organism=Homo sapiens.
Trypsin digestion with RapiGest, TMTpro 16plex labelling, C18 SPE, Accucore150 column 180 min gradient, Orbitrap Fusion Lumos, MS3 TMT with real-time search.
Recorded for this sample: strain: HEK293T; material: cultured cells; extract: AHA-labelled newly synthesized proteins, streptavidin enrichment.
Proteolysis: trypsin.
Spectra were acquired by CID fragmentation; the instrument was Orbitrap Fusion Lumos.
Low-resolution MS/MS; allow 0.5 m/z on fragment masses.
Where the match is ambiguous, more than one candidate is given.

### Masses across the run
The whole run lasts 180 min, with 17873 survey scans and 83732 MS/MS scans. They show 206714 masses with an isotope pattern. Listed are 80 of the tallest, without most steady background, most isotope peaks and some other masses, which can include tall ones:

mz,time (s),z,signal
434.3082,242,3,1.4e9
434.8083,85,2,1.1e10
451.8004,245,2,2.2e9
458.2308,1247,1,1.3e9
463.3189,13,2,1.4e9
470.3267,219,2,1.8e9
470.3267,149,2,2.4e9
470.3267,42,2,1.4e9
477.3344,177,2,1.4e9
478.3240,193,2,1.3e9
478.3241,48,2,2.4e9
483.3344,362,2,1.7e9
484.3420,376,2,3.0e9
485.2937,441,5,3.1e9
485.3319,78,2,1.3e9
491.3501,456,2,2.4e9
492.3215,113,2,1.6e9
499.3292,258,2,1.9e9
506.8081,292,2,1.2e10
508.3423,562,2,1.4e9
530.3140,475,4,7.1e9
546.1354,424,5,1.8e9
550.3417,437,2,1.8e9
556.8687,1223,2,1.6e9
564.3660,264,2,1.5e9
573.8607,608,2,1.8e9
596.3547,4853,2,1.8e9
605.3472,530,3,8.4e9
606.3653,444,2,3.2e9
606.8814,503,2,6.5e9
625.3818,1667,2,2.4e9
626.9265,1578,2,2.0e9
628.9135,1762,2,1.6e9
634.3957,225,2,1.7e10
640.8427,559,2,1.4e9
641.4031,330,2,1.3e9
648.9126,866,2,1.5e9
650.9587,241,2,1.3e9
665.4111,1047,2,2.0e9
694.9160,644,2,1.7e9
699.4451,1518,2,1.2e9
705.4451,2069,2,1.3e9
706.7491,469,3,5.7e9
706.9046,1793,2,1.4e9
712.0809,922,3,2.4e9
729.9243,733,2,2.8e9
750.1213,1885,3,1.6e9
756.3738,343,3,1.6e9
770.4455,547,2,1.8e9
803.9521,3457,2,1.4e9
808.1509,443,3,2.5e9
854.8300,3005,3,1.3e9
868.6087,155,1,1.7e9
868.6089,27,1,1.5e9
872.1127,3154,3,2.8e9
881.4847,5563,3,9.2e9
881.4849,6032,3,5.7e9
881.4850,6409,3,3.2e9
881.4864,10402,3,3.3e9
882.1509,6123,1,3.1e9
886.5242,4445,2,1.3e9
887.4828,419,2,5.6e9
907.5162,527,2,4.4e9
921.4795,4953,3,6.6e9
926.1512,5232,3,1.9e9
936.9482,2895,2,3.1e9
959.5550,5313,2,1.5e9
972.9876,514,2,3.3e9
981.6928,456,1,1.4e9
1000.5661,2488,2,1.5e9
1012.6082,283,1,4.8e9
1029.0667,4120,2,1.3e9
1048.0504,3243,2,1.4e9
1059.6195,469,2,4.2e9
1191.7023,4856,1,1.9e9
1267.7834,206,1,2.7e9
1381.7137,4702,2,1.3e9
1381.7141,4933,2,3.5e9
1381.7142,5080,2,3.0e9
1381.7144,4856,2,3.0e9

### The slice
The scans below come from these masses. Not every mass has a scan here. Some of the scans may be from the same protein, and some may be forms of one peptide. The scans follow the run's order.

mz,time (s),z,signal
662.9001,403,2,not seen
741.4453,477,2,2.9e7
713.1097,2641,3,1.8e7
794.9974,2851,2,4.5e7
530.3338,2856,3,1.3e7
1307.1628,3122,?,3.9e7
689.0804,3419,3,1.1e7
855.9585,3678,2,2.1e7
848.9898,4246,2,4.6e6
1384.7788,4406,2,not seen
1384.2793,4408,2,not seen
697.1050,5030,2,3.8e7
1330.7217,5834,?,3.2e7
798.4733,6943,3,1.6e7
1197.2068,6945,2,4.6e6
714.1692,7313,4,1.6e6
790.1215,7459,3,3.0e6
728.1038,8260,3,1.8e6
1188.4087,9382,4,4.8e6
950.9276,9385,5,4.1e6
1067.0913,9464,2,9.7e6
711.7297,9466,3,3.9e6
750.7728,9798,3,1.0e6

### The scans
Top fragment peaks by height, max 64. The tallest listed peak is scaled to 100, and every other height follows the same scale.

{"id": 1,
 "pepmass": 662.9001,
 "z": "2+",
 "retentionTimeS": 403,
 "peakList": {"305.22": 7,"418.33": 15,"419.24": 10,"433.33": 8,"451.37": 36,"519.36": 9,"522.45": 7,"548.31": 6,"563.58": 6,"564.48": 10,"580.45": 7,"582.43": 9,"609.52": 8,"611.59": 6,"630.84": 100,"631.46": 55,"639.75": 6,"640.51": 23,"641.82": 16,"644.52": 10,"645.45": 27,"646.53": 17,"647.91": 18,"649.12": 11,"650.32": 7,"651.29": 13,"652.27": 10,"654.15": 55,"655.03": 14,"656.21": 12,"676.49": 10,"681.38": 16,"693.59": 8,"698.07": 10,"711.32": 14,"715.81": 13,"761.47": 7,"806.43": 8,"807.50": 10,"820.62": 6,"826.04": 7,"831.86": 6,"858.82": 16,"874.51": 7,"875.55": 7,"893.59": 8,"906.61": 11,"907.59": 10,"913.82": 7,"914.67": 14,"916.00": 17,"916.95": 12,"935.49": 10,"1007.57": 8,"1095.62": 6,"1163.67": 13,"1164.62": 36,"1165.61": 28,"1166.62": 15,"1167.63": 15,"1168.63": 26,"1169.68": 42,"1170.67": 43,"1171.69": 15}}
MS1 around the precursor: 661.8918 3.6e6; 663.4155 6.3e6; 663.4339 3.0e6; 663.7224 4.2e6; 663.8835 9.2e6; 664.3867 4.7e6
Possible identities: none found

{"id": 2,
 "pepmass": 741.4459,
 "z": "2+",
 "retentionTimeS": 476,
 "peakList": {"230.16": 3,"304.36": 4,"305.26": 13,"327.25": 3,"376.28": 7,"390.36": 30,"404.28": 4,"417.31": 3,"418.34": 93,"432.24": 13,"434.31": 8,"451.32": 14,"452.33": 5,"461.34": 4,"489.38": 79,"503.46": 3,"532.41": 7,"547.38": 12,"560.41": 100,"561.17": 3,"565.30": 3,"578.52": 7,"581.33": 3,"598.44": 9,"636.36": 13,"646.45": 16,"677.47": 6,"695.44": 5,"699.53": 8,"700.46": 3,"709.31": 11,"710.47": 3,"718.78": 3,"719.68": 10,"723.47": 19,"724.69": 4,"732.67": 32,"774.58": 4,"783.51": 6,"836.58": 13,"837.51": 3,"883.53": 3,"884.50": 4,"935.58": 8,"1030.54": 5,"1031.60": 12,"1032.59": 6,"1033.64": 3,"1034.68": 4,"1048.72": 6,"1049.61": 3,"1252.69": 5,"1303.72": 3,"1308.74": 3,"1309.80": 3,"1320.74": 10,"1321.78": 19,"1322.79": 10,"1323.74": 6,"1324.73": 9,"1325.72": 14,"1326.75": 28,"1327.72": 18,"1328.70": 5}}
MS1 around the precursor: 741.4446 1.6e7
Possible identities:
- [TMTpro]-EIVHTFK[TMTpro] [strong]
Ion assignments: 732.67 = precursor-H2O 2+; 646.45 = b3; 451.32 = y1; 836.58 = y4; 547.38 = b2; 1031.60 = b6; 598.44 = y2; 699.53 = y3; 434.31 = b1; 935.58 = y5; 783.51 = b4; 1032.59 = b6 M+1; 1048.72 = y6; 452.33 = y1 M+1; 884.50 = b5; 1049.61 = y6 M+1; 700.46 = y3 M+1; 837.51 = y4 M+1; 581.33 = y2-NH3

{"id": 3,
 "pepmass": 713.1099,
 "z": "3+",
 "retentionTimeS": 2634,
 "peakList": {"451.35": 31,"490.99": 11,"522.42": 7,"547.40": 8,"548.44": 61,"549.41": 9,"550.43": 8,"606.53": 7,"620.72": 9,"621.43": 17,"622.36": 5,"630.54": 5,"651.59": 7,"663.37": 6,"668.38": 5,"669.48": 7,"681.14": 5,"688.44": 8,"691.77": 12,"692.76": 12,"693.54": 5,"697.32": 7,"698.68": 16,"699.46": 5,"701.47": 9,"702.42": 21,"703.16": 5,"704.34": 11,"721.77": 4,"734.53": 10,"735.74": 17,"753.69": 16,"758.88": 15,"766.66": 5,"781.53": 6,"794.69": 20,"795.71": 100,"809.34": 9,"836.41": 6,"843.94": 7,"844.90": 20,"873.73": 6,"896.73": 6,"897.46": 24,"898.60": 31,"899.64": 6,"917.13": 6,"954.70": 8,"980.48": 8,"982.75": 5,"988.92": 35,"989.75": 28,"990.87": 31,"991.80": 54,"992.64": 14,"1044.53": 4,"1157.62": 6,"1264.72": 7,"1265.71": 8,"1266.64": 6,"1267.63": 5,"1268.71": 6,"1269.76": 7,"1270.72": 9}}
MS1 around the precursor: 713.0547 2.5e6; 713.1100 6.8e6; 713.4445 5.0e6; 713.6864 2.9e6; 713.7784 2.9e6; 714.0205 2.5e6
Possible identities:
- [TMTpro]-STIGAYFLK[TMTpro]PK[TMTpro] [very strong]
Ion assignments: 795.71 = b9 2+; 548.44 = y2; 451.35 = y1; 897.46 = b6; 702.42 = y6 2+; 490.99 = y3 2+; 734.53 = b5; 549.41 = y2 M+1; 606.53 = b3; 1157.62 = b8; 663.37 = b4; 873.73 = y10 2+; 766.66 = y8 2+; 1044.53 = b7

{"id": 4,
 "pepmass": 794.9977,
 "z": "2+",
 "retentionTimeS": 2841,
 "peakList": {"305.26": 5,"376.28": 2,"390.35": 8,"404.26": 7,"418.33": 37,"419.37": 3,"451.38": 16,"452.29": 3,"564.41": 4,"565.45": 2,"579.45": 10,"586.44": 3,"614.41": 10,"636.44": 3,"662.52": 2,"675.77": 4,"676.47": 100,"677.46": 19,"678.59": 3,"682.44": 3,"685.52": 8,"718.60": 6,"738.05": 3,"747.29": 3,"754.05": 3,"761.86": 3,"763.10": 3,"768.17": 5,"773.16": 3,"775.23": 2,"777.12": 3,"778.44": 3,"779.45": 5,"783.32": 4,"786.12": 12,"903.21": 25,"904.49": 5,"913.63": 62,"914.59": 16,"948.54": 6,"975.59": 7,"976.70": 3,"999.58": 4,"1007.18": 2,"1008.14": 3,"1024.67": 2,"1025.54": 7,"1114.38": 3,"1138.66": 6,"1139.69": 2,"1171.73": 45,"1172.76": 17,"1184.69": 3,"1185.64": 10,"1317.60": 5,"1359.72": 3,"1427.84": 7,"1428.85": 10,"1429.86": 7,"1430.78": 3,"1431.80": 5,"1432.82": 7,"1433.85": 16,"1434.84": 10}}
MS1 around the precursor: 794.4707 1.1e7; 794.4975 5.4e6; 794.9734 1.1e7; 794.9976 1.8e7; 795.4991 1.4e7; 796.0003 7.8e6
Possible identities:
- [TMTpro]-LPVALDPGAK[TMTpro] [very strong]
Ion assignments: 676.47 = y4; 913.63 = b6; 1171.73 = y9; 418.33 = b1; 677.46 = y4 M+1; 1172.76 = y9 M+1; 914.59 = b6 M+1; 451.38 = y1; 786.12 = precursor-H2O 2+; 579.45 = y3; 614.41 = b3; 685.52 = b4; 390.35 = a1; 975.59 = y7; 1138.66 = b9; 904.49 = y6; 419.37 = b1 M+1; 452.29 = y1 M+1; 976.70 = y7 M+1; 1139.69 = b9 M+1

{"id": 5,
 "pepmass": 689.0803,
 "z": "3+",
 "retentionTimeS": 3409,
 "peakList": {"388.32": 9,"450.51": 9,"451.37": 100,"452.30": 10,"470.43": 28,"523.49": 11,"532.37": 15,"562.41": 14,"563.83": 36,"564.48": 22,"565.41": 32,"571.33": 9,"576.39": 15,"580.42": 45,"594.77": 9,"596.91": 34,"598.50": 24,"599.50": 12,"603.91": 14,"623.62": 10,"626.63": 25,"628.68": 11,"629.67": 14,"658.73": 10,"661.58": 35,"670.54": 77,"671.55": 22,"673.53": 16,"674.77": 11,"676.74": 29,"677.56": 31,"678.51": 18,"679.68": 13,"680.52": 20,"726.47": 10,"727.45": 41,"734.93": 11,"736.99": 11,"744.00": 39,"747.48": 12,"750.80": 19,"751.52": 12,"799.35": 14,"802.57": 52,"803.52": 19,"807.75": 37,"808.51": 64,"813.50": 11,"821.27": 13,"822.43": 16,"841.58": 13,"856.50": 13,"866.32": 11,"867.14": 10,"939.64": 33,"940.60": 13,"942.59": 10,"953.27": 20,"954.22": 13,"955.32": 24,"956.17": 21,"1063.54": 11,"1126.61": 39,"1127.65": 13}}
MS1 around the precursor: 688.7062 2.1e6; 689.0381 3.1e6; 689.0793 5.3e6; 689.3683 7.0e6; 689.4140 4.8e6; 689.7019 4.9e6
Possible identities:
- [TMTpro]-ISAILHPSTYLNK[TMTpro] [very strong]
Ion assignments: 451.37 = y1; 802.57 = b5; 1126.61 = y7; 807.75 = b12 2+; 563.83 = y7 2+; 939.64 = b6; 565.41 = y2; 470.43 = b6 2+; 803.52 = b5 M+1; 678.51 = y3; 576.39 = b3; 603.91 = b9-H2O 2+; 562.41 = b8 2+; 841.58 = y4; 940.60 = b6 M+1; 1127.65 = y7 M+1; 452.30 = y1 M+1; 942.59 = y5

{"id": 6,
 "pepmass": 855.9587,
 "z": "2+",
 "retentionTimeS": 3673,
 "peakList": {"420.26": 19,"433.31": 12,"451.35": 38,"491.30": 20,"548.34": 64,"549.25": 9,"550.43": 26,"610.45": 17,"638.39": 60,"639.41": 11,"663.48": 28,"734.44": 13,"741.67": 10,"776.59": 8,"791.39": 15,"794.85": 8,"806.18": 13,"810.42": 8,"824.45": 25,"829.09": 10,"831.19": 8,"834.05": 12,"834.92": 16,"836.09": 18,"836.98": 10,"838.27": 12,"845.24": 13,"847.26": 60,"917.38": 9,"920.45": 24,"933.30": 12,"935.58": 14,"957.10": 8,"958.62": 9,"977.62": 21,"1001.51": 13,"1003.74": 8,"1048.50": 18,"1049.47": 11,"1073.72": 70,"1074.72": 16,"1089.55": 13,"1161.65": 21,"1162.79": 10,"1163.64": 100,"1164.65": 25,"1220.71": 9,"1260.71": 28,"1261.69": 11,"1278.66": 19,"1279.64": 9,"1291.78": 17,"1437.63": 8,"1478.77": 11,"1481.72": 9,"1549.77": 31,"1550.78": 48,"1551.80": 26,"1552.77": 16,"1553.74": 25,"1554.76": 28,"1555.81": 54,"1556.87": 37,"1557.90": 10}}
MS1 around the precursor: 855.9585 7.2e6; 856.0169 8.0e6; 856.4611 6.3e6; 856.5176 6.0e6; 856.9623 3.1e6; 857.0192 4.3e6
Possible identities:
- [TMTpro]-QDWGPITSISFR [strong]
Ion assignments: 1163.64 = y10; 548.34 = b2; 847.26 = precursor-H2O 2+; 1164.65 = y10 M+1; 920.45 = y8; 1161.65 = a8; 977.62 = y9; 1278.66 = y11; 791.39 = b4; 734.44 = b3; 1001.51 = b6; 433.31 = b1; 549.25 = b2 M+1; 1279.64 = y11 M+1

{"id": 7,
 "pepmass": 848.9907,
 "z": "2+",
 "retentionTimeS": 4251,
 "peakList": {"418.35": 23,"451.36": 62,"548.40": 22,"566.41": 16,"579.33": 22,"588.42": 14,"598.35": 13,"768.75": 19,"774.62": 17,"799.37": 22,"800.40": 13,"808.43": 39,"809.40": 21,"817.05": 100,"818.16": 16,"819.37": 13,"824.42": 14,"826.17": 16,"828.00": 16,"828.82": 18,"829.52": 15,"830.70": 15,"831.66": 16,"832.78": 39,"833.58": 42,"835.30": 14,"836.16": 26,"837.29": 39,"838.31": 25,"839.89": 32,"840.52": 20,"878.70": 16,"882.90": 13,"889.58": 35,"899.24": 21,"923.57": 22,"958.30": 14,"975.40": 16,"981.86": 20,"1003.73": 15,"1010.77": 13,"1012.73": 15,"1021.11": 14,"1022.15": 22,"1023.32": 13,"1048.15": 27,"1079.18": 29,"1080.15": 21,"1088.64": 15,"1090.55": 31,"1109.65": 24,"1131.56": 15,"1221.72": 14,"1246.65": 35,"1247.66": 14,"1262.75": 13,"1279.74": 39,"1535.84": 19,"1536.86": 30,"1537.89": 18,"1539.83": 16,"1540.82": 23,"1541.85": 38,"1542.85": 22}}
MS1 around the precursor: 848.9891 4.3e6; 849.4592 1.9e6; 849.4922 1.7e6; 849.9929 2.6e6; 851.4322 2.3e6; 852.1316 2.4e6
Possible identities:
- [TMTpro]-IGLWDLEDK[TMTpro] [very strong]
Ion assignments: 451.36 = y1; 808.43 = y4; 1279.74 = y8; 1246.65 = b8; 889.58 = b5; 839.89 = precursor-H2O 2+; 1109.65 = y6; 418.35 = b1; 548.40 = y2-H2O; 923.57 = y5; 809.40 = y4 M+1; 774.62 = b4; 566.41 = y2; 1131.56 = b7; 588.42 = b3; 1247.66 = b8 M+1

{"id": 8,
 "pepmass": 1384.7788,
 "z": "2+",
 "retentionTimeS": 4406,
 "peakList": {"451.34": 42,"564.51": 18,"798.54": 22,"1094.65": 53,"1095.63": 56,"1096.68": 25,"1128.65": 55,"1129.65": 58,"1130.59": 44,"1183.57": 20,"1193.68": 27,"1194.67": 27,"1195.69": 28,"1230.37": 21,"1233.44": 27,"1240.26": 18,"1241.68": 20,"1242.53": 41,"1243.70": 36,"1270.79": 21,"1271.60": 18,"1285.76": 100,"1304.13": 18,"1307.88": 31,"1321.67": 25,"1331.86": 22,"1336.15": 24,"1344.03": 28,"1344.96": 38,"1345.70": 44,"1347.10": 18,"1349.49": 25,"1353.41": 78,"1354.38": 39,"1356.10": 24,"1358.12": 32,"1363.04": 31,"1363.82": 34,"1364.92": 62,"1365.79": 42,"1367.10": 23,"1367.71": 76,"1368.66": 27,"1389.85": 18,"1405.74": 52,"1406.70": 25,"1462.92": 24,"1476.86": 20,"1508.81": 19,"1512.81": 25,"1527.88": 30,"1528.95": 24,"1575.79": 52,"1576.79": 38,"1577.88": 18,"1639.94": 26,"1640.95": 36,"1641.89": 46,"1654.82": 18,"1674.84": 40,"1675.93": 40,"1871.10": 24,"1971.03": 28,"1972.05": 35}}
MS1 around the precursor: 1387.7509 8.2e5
Possible identities:
- [TMTpro]-VGSHITGGDIYGIVSEN[Deamidated]SLIK[TMTpro] [weak]
Ion assignments: 1364.92 = y10; 1095.63 = y7; 1128.65 = b9; 1641.89 = y12 M+1; 451.34 = y1; 1365.79 = y10 M+1; 1640.95 = y12; 1972.05 = y16 M+1; 1307.88 = y9; 1527.88 = y11; 1971.03 = y16; 1194.67 = y8; 1096.68 = y7 M+1; 1528.95 = y11 M+1; 798.54 = b5; 1241.68 = b10; 564.51 = y2

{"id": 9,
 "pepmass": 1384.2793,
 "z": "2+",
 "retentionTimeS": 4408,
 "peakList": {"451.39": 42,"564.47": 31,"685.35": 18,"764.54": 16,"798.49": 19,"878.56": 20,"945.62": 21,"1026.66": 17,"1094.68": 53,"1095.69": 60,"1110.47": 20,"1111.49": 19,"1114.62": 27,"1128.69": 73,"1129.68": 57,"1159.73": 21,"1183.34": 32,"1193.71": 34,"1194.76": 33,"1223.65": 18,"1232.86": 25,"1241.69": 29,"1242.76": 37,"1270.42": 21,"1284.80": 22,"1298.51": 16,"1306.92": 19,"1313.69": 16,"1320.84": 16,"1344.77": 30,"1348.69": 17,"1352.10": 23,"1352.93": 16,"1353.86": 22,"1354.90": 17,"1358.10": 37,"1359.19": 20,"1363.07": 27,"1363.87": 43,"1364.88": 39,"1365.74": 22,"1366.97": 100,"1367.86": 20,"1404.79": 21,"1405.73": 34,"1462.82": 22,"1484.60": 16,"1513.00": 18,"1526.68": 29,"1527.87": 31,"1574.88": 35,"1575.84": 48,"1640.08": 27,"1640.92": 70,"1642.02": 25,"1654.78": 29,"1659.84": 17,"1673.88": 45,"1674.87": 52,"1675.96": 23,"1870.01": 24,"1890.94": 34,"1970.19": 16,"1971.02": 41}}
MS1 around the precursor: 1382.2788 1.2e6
Possible identities:
- [TMTpro]-VGSHITGGDIYGIVSENSLIK[TMTpro] [very strong]
Ion assignments: 1128.69 = b9; 1129.68 = b9 M+1; 1094.68 = y7; 1674.87 = b14 M+1; 1673.88 = b14; 1363.87 = y10; 451.39 = y1; 1364.88 = y10 M+1; 1574.88 = b13; 1193.71 = y8; 564.47 = y2; 1241.69 = b10; 1640.08 = y12; 945.62 = b16 2+; 1404.79 = b11; 878.56 = y5; 798.49 = b5; 1306.92 = y9; 1223.65 = b10-H2O; 685.35 = b4; 1970.19 = y16; 764.54 = y4

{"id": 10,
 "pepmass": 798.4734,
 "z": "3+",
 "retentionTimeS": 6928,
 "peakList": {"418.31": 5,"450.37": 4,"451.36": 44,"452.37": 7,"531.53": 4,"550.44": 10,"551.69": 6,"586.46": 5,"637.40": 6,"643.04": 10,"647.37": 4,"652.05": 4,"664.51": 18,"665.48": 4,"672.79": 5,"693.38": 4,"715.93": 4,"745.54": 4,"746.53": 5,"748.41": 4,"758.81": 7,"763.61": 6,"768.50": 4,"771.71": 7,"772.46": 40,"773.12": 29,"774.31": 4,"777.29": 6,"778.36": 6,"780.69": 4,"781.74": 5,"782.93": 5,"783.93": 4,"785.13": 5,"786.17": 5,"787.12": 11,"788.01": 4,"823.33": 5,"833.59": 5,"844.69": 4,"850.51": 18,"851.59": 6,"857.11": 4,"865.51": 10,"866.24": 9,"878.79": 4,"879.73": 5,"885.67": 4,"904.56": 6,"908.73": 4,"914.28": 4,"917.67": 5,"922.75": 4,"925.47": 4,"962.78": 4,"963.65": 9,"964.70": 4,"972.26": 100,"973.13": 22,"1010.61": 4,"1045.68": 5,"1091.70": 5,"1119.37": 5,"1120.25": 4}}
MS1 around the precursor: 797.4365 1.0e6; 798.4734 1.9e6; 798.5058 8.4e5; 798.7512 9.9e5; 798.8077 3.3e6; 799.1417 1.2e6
Possible identities:
- [TMTpro]-ILLGSEQGSLQLWNVK[TMTpro] [very strong]
Ion assignments: 972.26 = b15 2+; 451.36 = y1; 772.46 = b12 2+; 664.51 = y3; 850.51 = y4; 643.04 = b10-H2O 2+; 865.51 = b13 2+; 550.44 = y2; 963.65 = y5; 452.37 = y1 M+1; 851.59 = y4 M+1; 418.31 = b1; 917.67 = b6; 1091.70 = y6; 1045.68 = b7; 964.70 = y5 M+1; 665.48 = y3 M+1

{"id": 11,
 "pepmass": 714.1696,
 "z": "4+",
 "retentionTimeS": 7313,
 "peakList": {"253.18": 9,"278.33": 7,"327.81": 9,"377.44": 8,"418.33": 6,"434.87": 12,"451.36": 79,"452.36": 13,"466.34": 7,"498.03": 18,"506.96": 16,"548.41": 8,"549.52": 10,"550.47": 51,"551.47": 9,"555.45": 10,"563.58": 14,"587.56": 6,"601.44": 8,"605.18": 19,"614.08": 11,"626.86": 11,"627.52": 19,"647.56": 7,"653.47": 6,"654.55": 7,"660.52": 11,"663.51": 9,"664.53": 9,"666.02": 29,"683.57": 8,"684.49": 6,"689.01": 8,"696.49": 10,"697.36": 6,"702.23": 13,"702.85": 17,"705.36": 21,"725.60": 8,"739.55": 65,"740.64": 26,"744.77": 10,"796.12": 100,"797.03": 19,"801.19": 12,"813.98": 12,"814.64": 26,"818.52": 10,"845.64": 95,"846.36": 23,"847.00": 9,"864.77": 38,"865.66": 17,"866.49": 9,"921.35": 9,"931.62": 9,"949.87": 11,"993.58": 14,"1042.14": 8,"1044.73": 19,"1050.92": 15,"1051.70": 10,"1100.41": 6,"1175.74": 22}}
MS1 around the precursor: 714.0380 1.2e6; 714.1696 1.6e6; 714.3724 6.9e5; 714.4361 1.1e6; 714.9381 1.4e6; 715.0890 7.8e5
Possible identities:
- [TMTpro]-IHVVDSGLTFNLPYPLILRPQR with an M+1 precursor [weak]
- [TMTpro]-IHVVDSGLTFN[Deamidated]LPYPLILRPQR [very weak]
Ion assignments for the first candidate: 864.77 = y14 2+; 506.96 = b7 2+; 1050.92 = y18 2+; 563.58 = b8 2+; 813.98 = y13 2+; 801.19 = b12 2+; 434.87 = b5 2+; 614.08 = b9 2+; 949.87 = y16 2+; 626.86 = y10 2+; 744.77 = b11 2+; 555.45 = b2; 327.81 = b3 2+; 921.35 = y15 2+; 377.44 = b4 2+; 683.57 = y11 2+; 725.60 = a4; 278.33 = b2 2+; 654.55 = b3; 1100.41 = y19 2+; 418.33 = b1

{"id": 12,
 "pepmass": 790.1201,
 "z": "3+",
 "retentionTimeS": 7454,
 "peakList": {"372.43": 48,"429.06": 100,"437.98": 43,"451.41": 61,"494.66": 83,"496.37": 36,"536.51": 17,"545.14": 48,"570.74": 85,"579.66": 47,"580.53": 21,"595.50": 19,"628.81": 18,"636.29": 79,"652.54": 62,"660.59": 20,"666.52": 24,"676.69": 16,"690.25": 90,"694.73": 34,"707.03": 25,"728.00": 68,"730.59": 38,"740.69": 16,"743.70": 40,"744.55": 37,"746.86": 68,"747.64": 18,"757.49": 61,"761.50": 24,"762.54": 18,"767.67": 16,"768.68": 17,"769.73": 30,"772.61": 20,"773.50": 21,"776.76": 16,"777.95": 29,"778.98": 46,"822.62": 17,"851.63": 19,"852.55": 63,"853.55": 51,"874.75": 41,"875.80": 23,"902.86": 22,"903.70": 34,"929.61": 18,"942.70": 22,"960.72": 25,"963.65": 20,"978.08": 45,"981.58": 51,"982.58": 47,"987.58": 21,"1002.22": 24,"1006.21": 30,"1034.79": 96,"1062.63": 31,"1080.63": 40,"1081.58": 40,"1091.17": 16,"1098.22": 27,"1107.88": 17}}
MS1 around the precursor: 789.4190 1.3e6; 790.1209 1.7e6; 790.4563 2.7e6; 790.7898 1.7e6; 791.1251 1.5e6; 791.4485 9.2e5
Possible identities:
- [TMTpro]-AANVTLLTSLVEGEAVHLAR [very strong]
Ion assignments: 852.55 = y8; 981.58 = y9; 874.75 = b6; 1080.63 = y10; 496.37 = y4; 694.73 = b11 2+; 761.50 = b5; 666.52 = y6; 875.80 = b6 M+1; 987.58 = b7; 660.59 = b4; 963.65 = y9-H2O; 595.50 = y5

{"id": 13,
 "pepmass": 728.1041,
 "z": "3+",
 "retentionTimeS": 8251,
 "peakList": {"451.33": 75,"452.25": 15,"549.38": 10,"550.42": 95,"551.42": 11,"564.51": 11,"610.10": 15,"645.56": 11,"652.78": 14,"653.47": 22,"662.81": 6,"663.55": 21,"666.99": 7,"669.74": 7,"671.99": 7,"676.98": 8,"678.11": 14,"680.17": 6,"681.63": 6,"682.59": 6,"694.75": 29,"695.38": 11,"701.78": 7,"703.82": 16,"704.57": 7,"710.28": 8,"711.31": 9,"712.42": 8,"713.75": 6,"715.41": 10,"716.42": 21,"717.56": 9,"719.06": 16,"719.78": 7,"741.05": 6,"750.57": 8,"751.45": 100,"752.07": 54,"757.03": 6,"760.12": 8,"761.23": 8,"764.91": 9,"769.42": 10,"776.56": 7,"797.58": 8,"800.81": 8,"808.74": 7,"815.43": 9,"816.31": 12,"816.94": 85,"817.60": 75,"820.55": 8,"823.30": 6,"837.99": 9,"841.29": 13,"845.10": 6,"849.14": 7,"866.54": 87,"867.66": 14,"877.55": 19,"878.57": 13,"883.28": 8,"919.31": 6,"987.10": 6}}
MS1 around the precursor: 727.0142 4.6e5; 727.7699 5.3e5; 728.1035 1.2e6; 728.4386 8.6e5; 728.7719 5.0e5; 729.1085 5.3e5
Possible identities:
- [TMTpro]-IYIGDDNPLTLIVK[TMTpro] [very strong]
Ion assignments: 751.45 = b4; 550.42 = y2; 866.54 = b5 or b13 2+; 816.94 = b12 2+; 451.33 = y1; 653.47 = b9 2+; 663.55 = y3; 716.42 = y10 2+; 877.55 = y5; 703.82 = b10 2+; 452.25 = y1 M+1; 878.57 = y5 M+1; 551.42 = y2 M+1; 883.28 = y13 2+; 776.56 = y4

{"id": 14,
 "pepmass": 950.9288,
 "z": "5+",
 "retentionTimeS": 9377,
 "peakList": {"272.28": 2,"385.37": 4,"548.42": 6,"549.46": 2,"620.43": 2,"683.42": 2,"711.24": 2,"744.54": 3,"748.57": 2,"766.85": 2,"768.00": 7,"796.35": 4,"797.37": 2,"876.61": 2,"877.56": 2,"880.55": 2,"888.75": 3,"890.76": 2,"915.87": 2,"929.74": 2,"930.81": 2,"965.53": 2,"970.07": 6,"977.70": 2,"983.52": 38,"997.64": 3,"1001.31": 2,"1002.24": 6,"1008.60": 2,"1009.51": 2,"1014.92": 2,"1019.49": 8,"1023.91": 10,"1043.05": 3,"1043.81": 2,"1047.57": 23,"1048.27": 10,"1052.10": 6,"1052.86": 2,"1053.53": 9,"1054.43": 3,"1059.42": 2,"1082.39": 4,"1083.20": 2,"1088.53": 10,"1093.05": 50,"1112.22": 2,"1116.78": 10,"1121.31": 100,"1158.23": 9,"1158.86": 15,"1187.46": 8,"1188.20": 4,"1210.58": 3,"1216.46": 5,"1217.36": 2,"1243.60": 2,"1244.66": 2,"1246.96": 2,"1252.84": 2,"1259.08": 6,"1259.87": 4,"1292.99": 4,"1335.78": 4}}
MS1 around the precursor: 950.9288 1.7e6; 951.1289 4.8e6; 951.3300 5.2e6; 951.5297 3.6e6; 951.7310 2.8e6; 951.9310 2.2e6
Possible identities:
- [TMTpro]-TGK[TMTpro]PLSVELGPGIMGAIFDGIQRPLSDISSQTQSIYIPR [strong]
Ion assignments: 1121.31 = y20-H2O 2+; 1093.05 = y19-H2O 2+ or y19-NH3 2+; 1023.91 = b15 2+; 1088.53 = y9-NH3; 1048.27 = y29-H2O 3+; 1158.23 = b28 3+; 548.42 = y4; 385.37 = y3; 272.28 = y2; 1246.96 = b19 2+; 929.74 = b13 2+; 977.70 = y8; 549.46 = y4 M+1; 748.57 = y6

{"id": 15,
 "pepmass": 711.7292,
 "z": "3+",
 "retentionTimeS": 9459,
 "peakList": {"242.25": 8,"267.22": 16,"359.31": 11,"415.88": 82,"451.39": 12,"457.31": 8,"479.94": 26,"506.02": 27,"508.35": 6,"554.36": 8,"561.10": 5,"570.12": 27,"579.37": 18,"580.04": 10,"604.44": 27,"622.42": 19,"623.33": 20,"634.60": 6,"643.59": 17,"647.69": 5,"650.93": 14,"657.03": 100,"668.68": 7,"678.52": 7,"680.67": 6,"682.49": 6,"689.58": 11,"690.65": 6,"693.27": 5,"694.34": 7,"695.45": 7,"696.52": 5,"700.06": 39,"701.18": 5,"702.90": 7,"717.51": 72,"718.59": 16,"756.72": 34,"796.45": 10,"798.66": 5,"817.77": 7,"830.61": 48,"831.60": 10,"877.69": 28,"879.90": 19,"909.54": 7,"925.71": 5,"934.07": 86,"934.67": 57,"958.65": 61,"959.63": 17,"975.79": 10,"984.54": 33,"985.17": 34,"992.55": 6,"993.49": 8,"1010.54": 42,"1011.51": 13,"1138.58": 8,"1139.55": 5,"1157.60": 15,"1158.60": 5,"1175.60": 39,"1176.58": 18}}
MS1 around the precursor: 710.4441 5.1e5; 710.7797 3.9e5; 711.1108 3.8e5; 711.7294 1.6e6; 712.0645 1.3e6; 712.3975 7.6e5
Possible identities:
- [TMTpro]-LEGLIQPDDLINQLTF [strong]
Ion assignments: 934.07 = b14 2+; 717.51 = b4; 958.65 = b6; 830.61 = b5; 700.06 = b10 2+; 1175.60 = y10; 756.72 = b11 2+; 984.54 = b15 2+; 877.69 = b13 2+; 604.44 = b3; 479.94 = b6 2+; 622.42 = y5; 1176.58 = y10 M+1; 643.59 = b9 2+; 959.63 = b6 M+1; 267.22 = y2; 718.59 = b4 M+1; 1157.60 = y10-H2O; 359.31 = b4 2+ or y6-H2O 2+; 831.60 = b5 M+1; 975.79 = b15-H2O 2+; 634.60 = b9-H2O 2+; 508.35 = y4

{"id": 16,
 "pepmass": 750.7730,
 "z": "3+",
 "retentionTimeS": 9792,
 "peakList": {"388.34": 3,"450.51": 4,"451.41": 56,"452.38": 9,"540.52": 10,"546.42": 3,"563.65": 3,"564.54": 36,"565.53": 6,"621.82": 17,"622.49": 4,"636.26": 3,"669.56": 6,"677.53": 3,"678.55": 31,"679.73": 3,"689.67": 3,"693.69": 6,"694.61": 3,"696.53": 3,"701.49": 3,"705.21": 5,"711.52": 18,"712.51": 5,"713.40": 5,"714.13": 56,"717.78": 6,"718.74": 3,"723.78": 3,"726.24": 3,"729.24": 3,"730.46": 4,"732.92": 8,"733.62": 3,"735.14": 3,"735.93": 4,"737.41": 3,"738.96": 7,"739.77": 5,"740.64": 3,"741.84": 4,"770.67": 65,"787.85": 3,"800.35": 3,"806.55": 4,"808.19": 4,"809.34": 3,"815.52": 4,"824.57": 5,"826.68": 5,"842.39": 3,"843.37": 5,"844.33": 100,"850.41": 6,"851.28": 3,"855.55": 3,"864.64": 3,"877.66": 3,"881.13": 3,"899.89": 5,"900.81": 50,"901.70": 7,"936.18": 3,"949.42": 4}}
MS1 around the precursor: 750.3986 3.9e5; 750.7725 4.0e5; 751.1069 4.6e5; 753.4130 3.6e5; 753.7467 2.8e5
Possible identities:
- [TMTpro]-DFELAQAYLALFLK[TMTpro] [very strong]
Ion assignments: 844.33 = b12 2+; 770.67 = b11 2+; 451.41 = y1; 714.13 = b10 2+; 900.81 = b13 2+; 564.54 = y2; 678.55 = b9 2+; 711.52 = y3; 621.82 = b8 2+ or y8 2+; 540.52 = b7 2+; 452.38 = y1 M+1; 565.53 = y2 M+1; 824.57 = y4; 712.51 = y3 M+1; 696.53 = b3

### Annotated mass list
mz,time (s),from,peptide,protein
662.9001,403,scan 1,unlabelled,-
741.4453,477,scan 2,[TMTpro]-EIVHTFK[TMTpro],WDR36
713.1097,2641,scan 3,[TMTpro]-STIGAYFLK[TMTpro]PK[TMTpro],WDR36
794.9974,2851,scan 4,[TMTpro]-LPVALDPGAK[TMTpro],RPN1
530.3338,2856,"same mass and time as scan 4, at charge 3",[TMTpro]-LPVALDPGAK[TMTpro],RPN1
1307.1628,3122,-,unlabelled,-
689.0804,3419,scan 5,[TMTpro]-ISAILHPSTYLNK[TMTpro],WDR36
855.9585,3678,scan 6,[TMTpro]-QDWGPITSISFR,WDR36
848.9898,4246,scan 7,[TMTpro]-IGLWDLEDK[TMTpro],WDR36
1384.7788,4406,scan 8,[TMTpro]-VGSHITGGDIYGIVSEN[Deamidated]SLIK[TMTpro] (uncertain),"ATP6V1A, if the peptide is right"
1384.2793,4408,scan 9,[TMTpro]-VGSHITGGDIYGIVSENSLIK[TMTpro],ATP6V1A
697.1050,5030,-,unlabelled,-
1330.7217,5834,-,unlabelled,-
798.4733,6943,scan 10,[TMTpro]-ILLGSEQGSLQLWNVK[TMTpro],WDR36
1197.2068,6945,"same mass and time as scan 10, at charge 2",[TMTpro]-ILLGSEQGSLQLWNVK[TMTpro],WDR36
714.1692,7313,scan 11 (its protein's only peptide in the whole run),[TMTpro]-IHVVDSGLTFNLPYPLILRPQR with an M+1 precursor (uncertain),PLA2G4A (rests on one peptide)
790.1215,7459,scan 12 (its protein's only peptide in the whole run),[TMTpro]-AANVTLLTSLVEGEAVHLAR,TFAP2E (or a close relative) (rests on one peptide)
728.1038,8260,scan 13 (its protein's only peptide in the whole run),[TMTpro]-IYIGDDNPLTLIVK[TMTpro],ITGAV (rests on one peptide)
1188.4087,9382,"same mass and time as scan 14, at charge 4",[TMTpro]-TGK[TMTpro]PLSVELGPGIMGAIFDGIQRPLSDISSQTQSIYIPR,ATP6V1A
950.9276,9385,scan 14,[TMTpro]-TGK[TMTpro]PLSVELGPGIMGAIFDGIQRPLSDISSQTQSIYIPR,ATP6V1A
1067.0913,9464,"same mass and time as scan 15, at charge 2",[TMTpro]-LEGLIQPDDLINQLTF,FAF2
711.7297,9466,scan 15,[TMTpro]-LEGLIQPDDLINQLTF,FAF2
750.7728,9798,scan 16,[TMTpro]-DFELAQAYLALFLK[TMTpro],WDR36

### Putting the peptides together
- Scans 2, 3, 5, 6, 7, 10 and 16: 7 peptides of WD repeat-containing protein 36 (WDR36, Q8NI36). These scans cover residues 97-103, 151-179, 231-242, 258-266, 422-432 and 833-846 of its 895 residues.
- Scans 9 and 14: 2 peptides of V-type proton ATPase catalytic subunit A (ATP6V1A, P38606). These scans cover residues 82-120 and 143-163 of its 617 residues. Scan 8 may belong here too.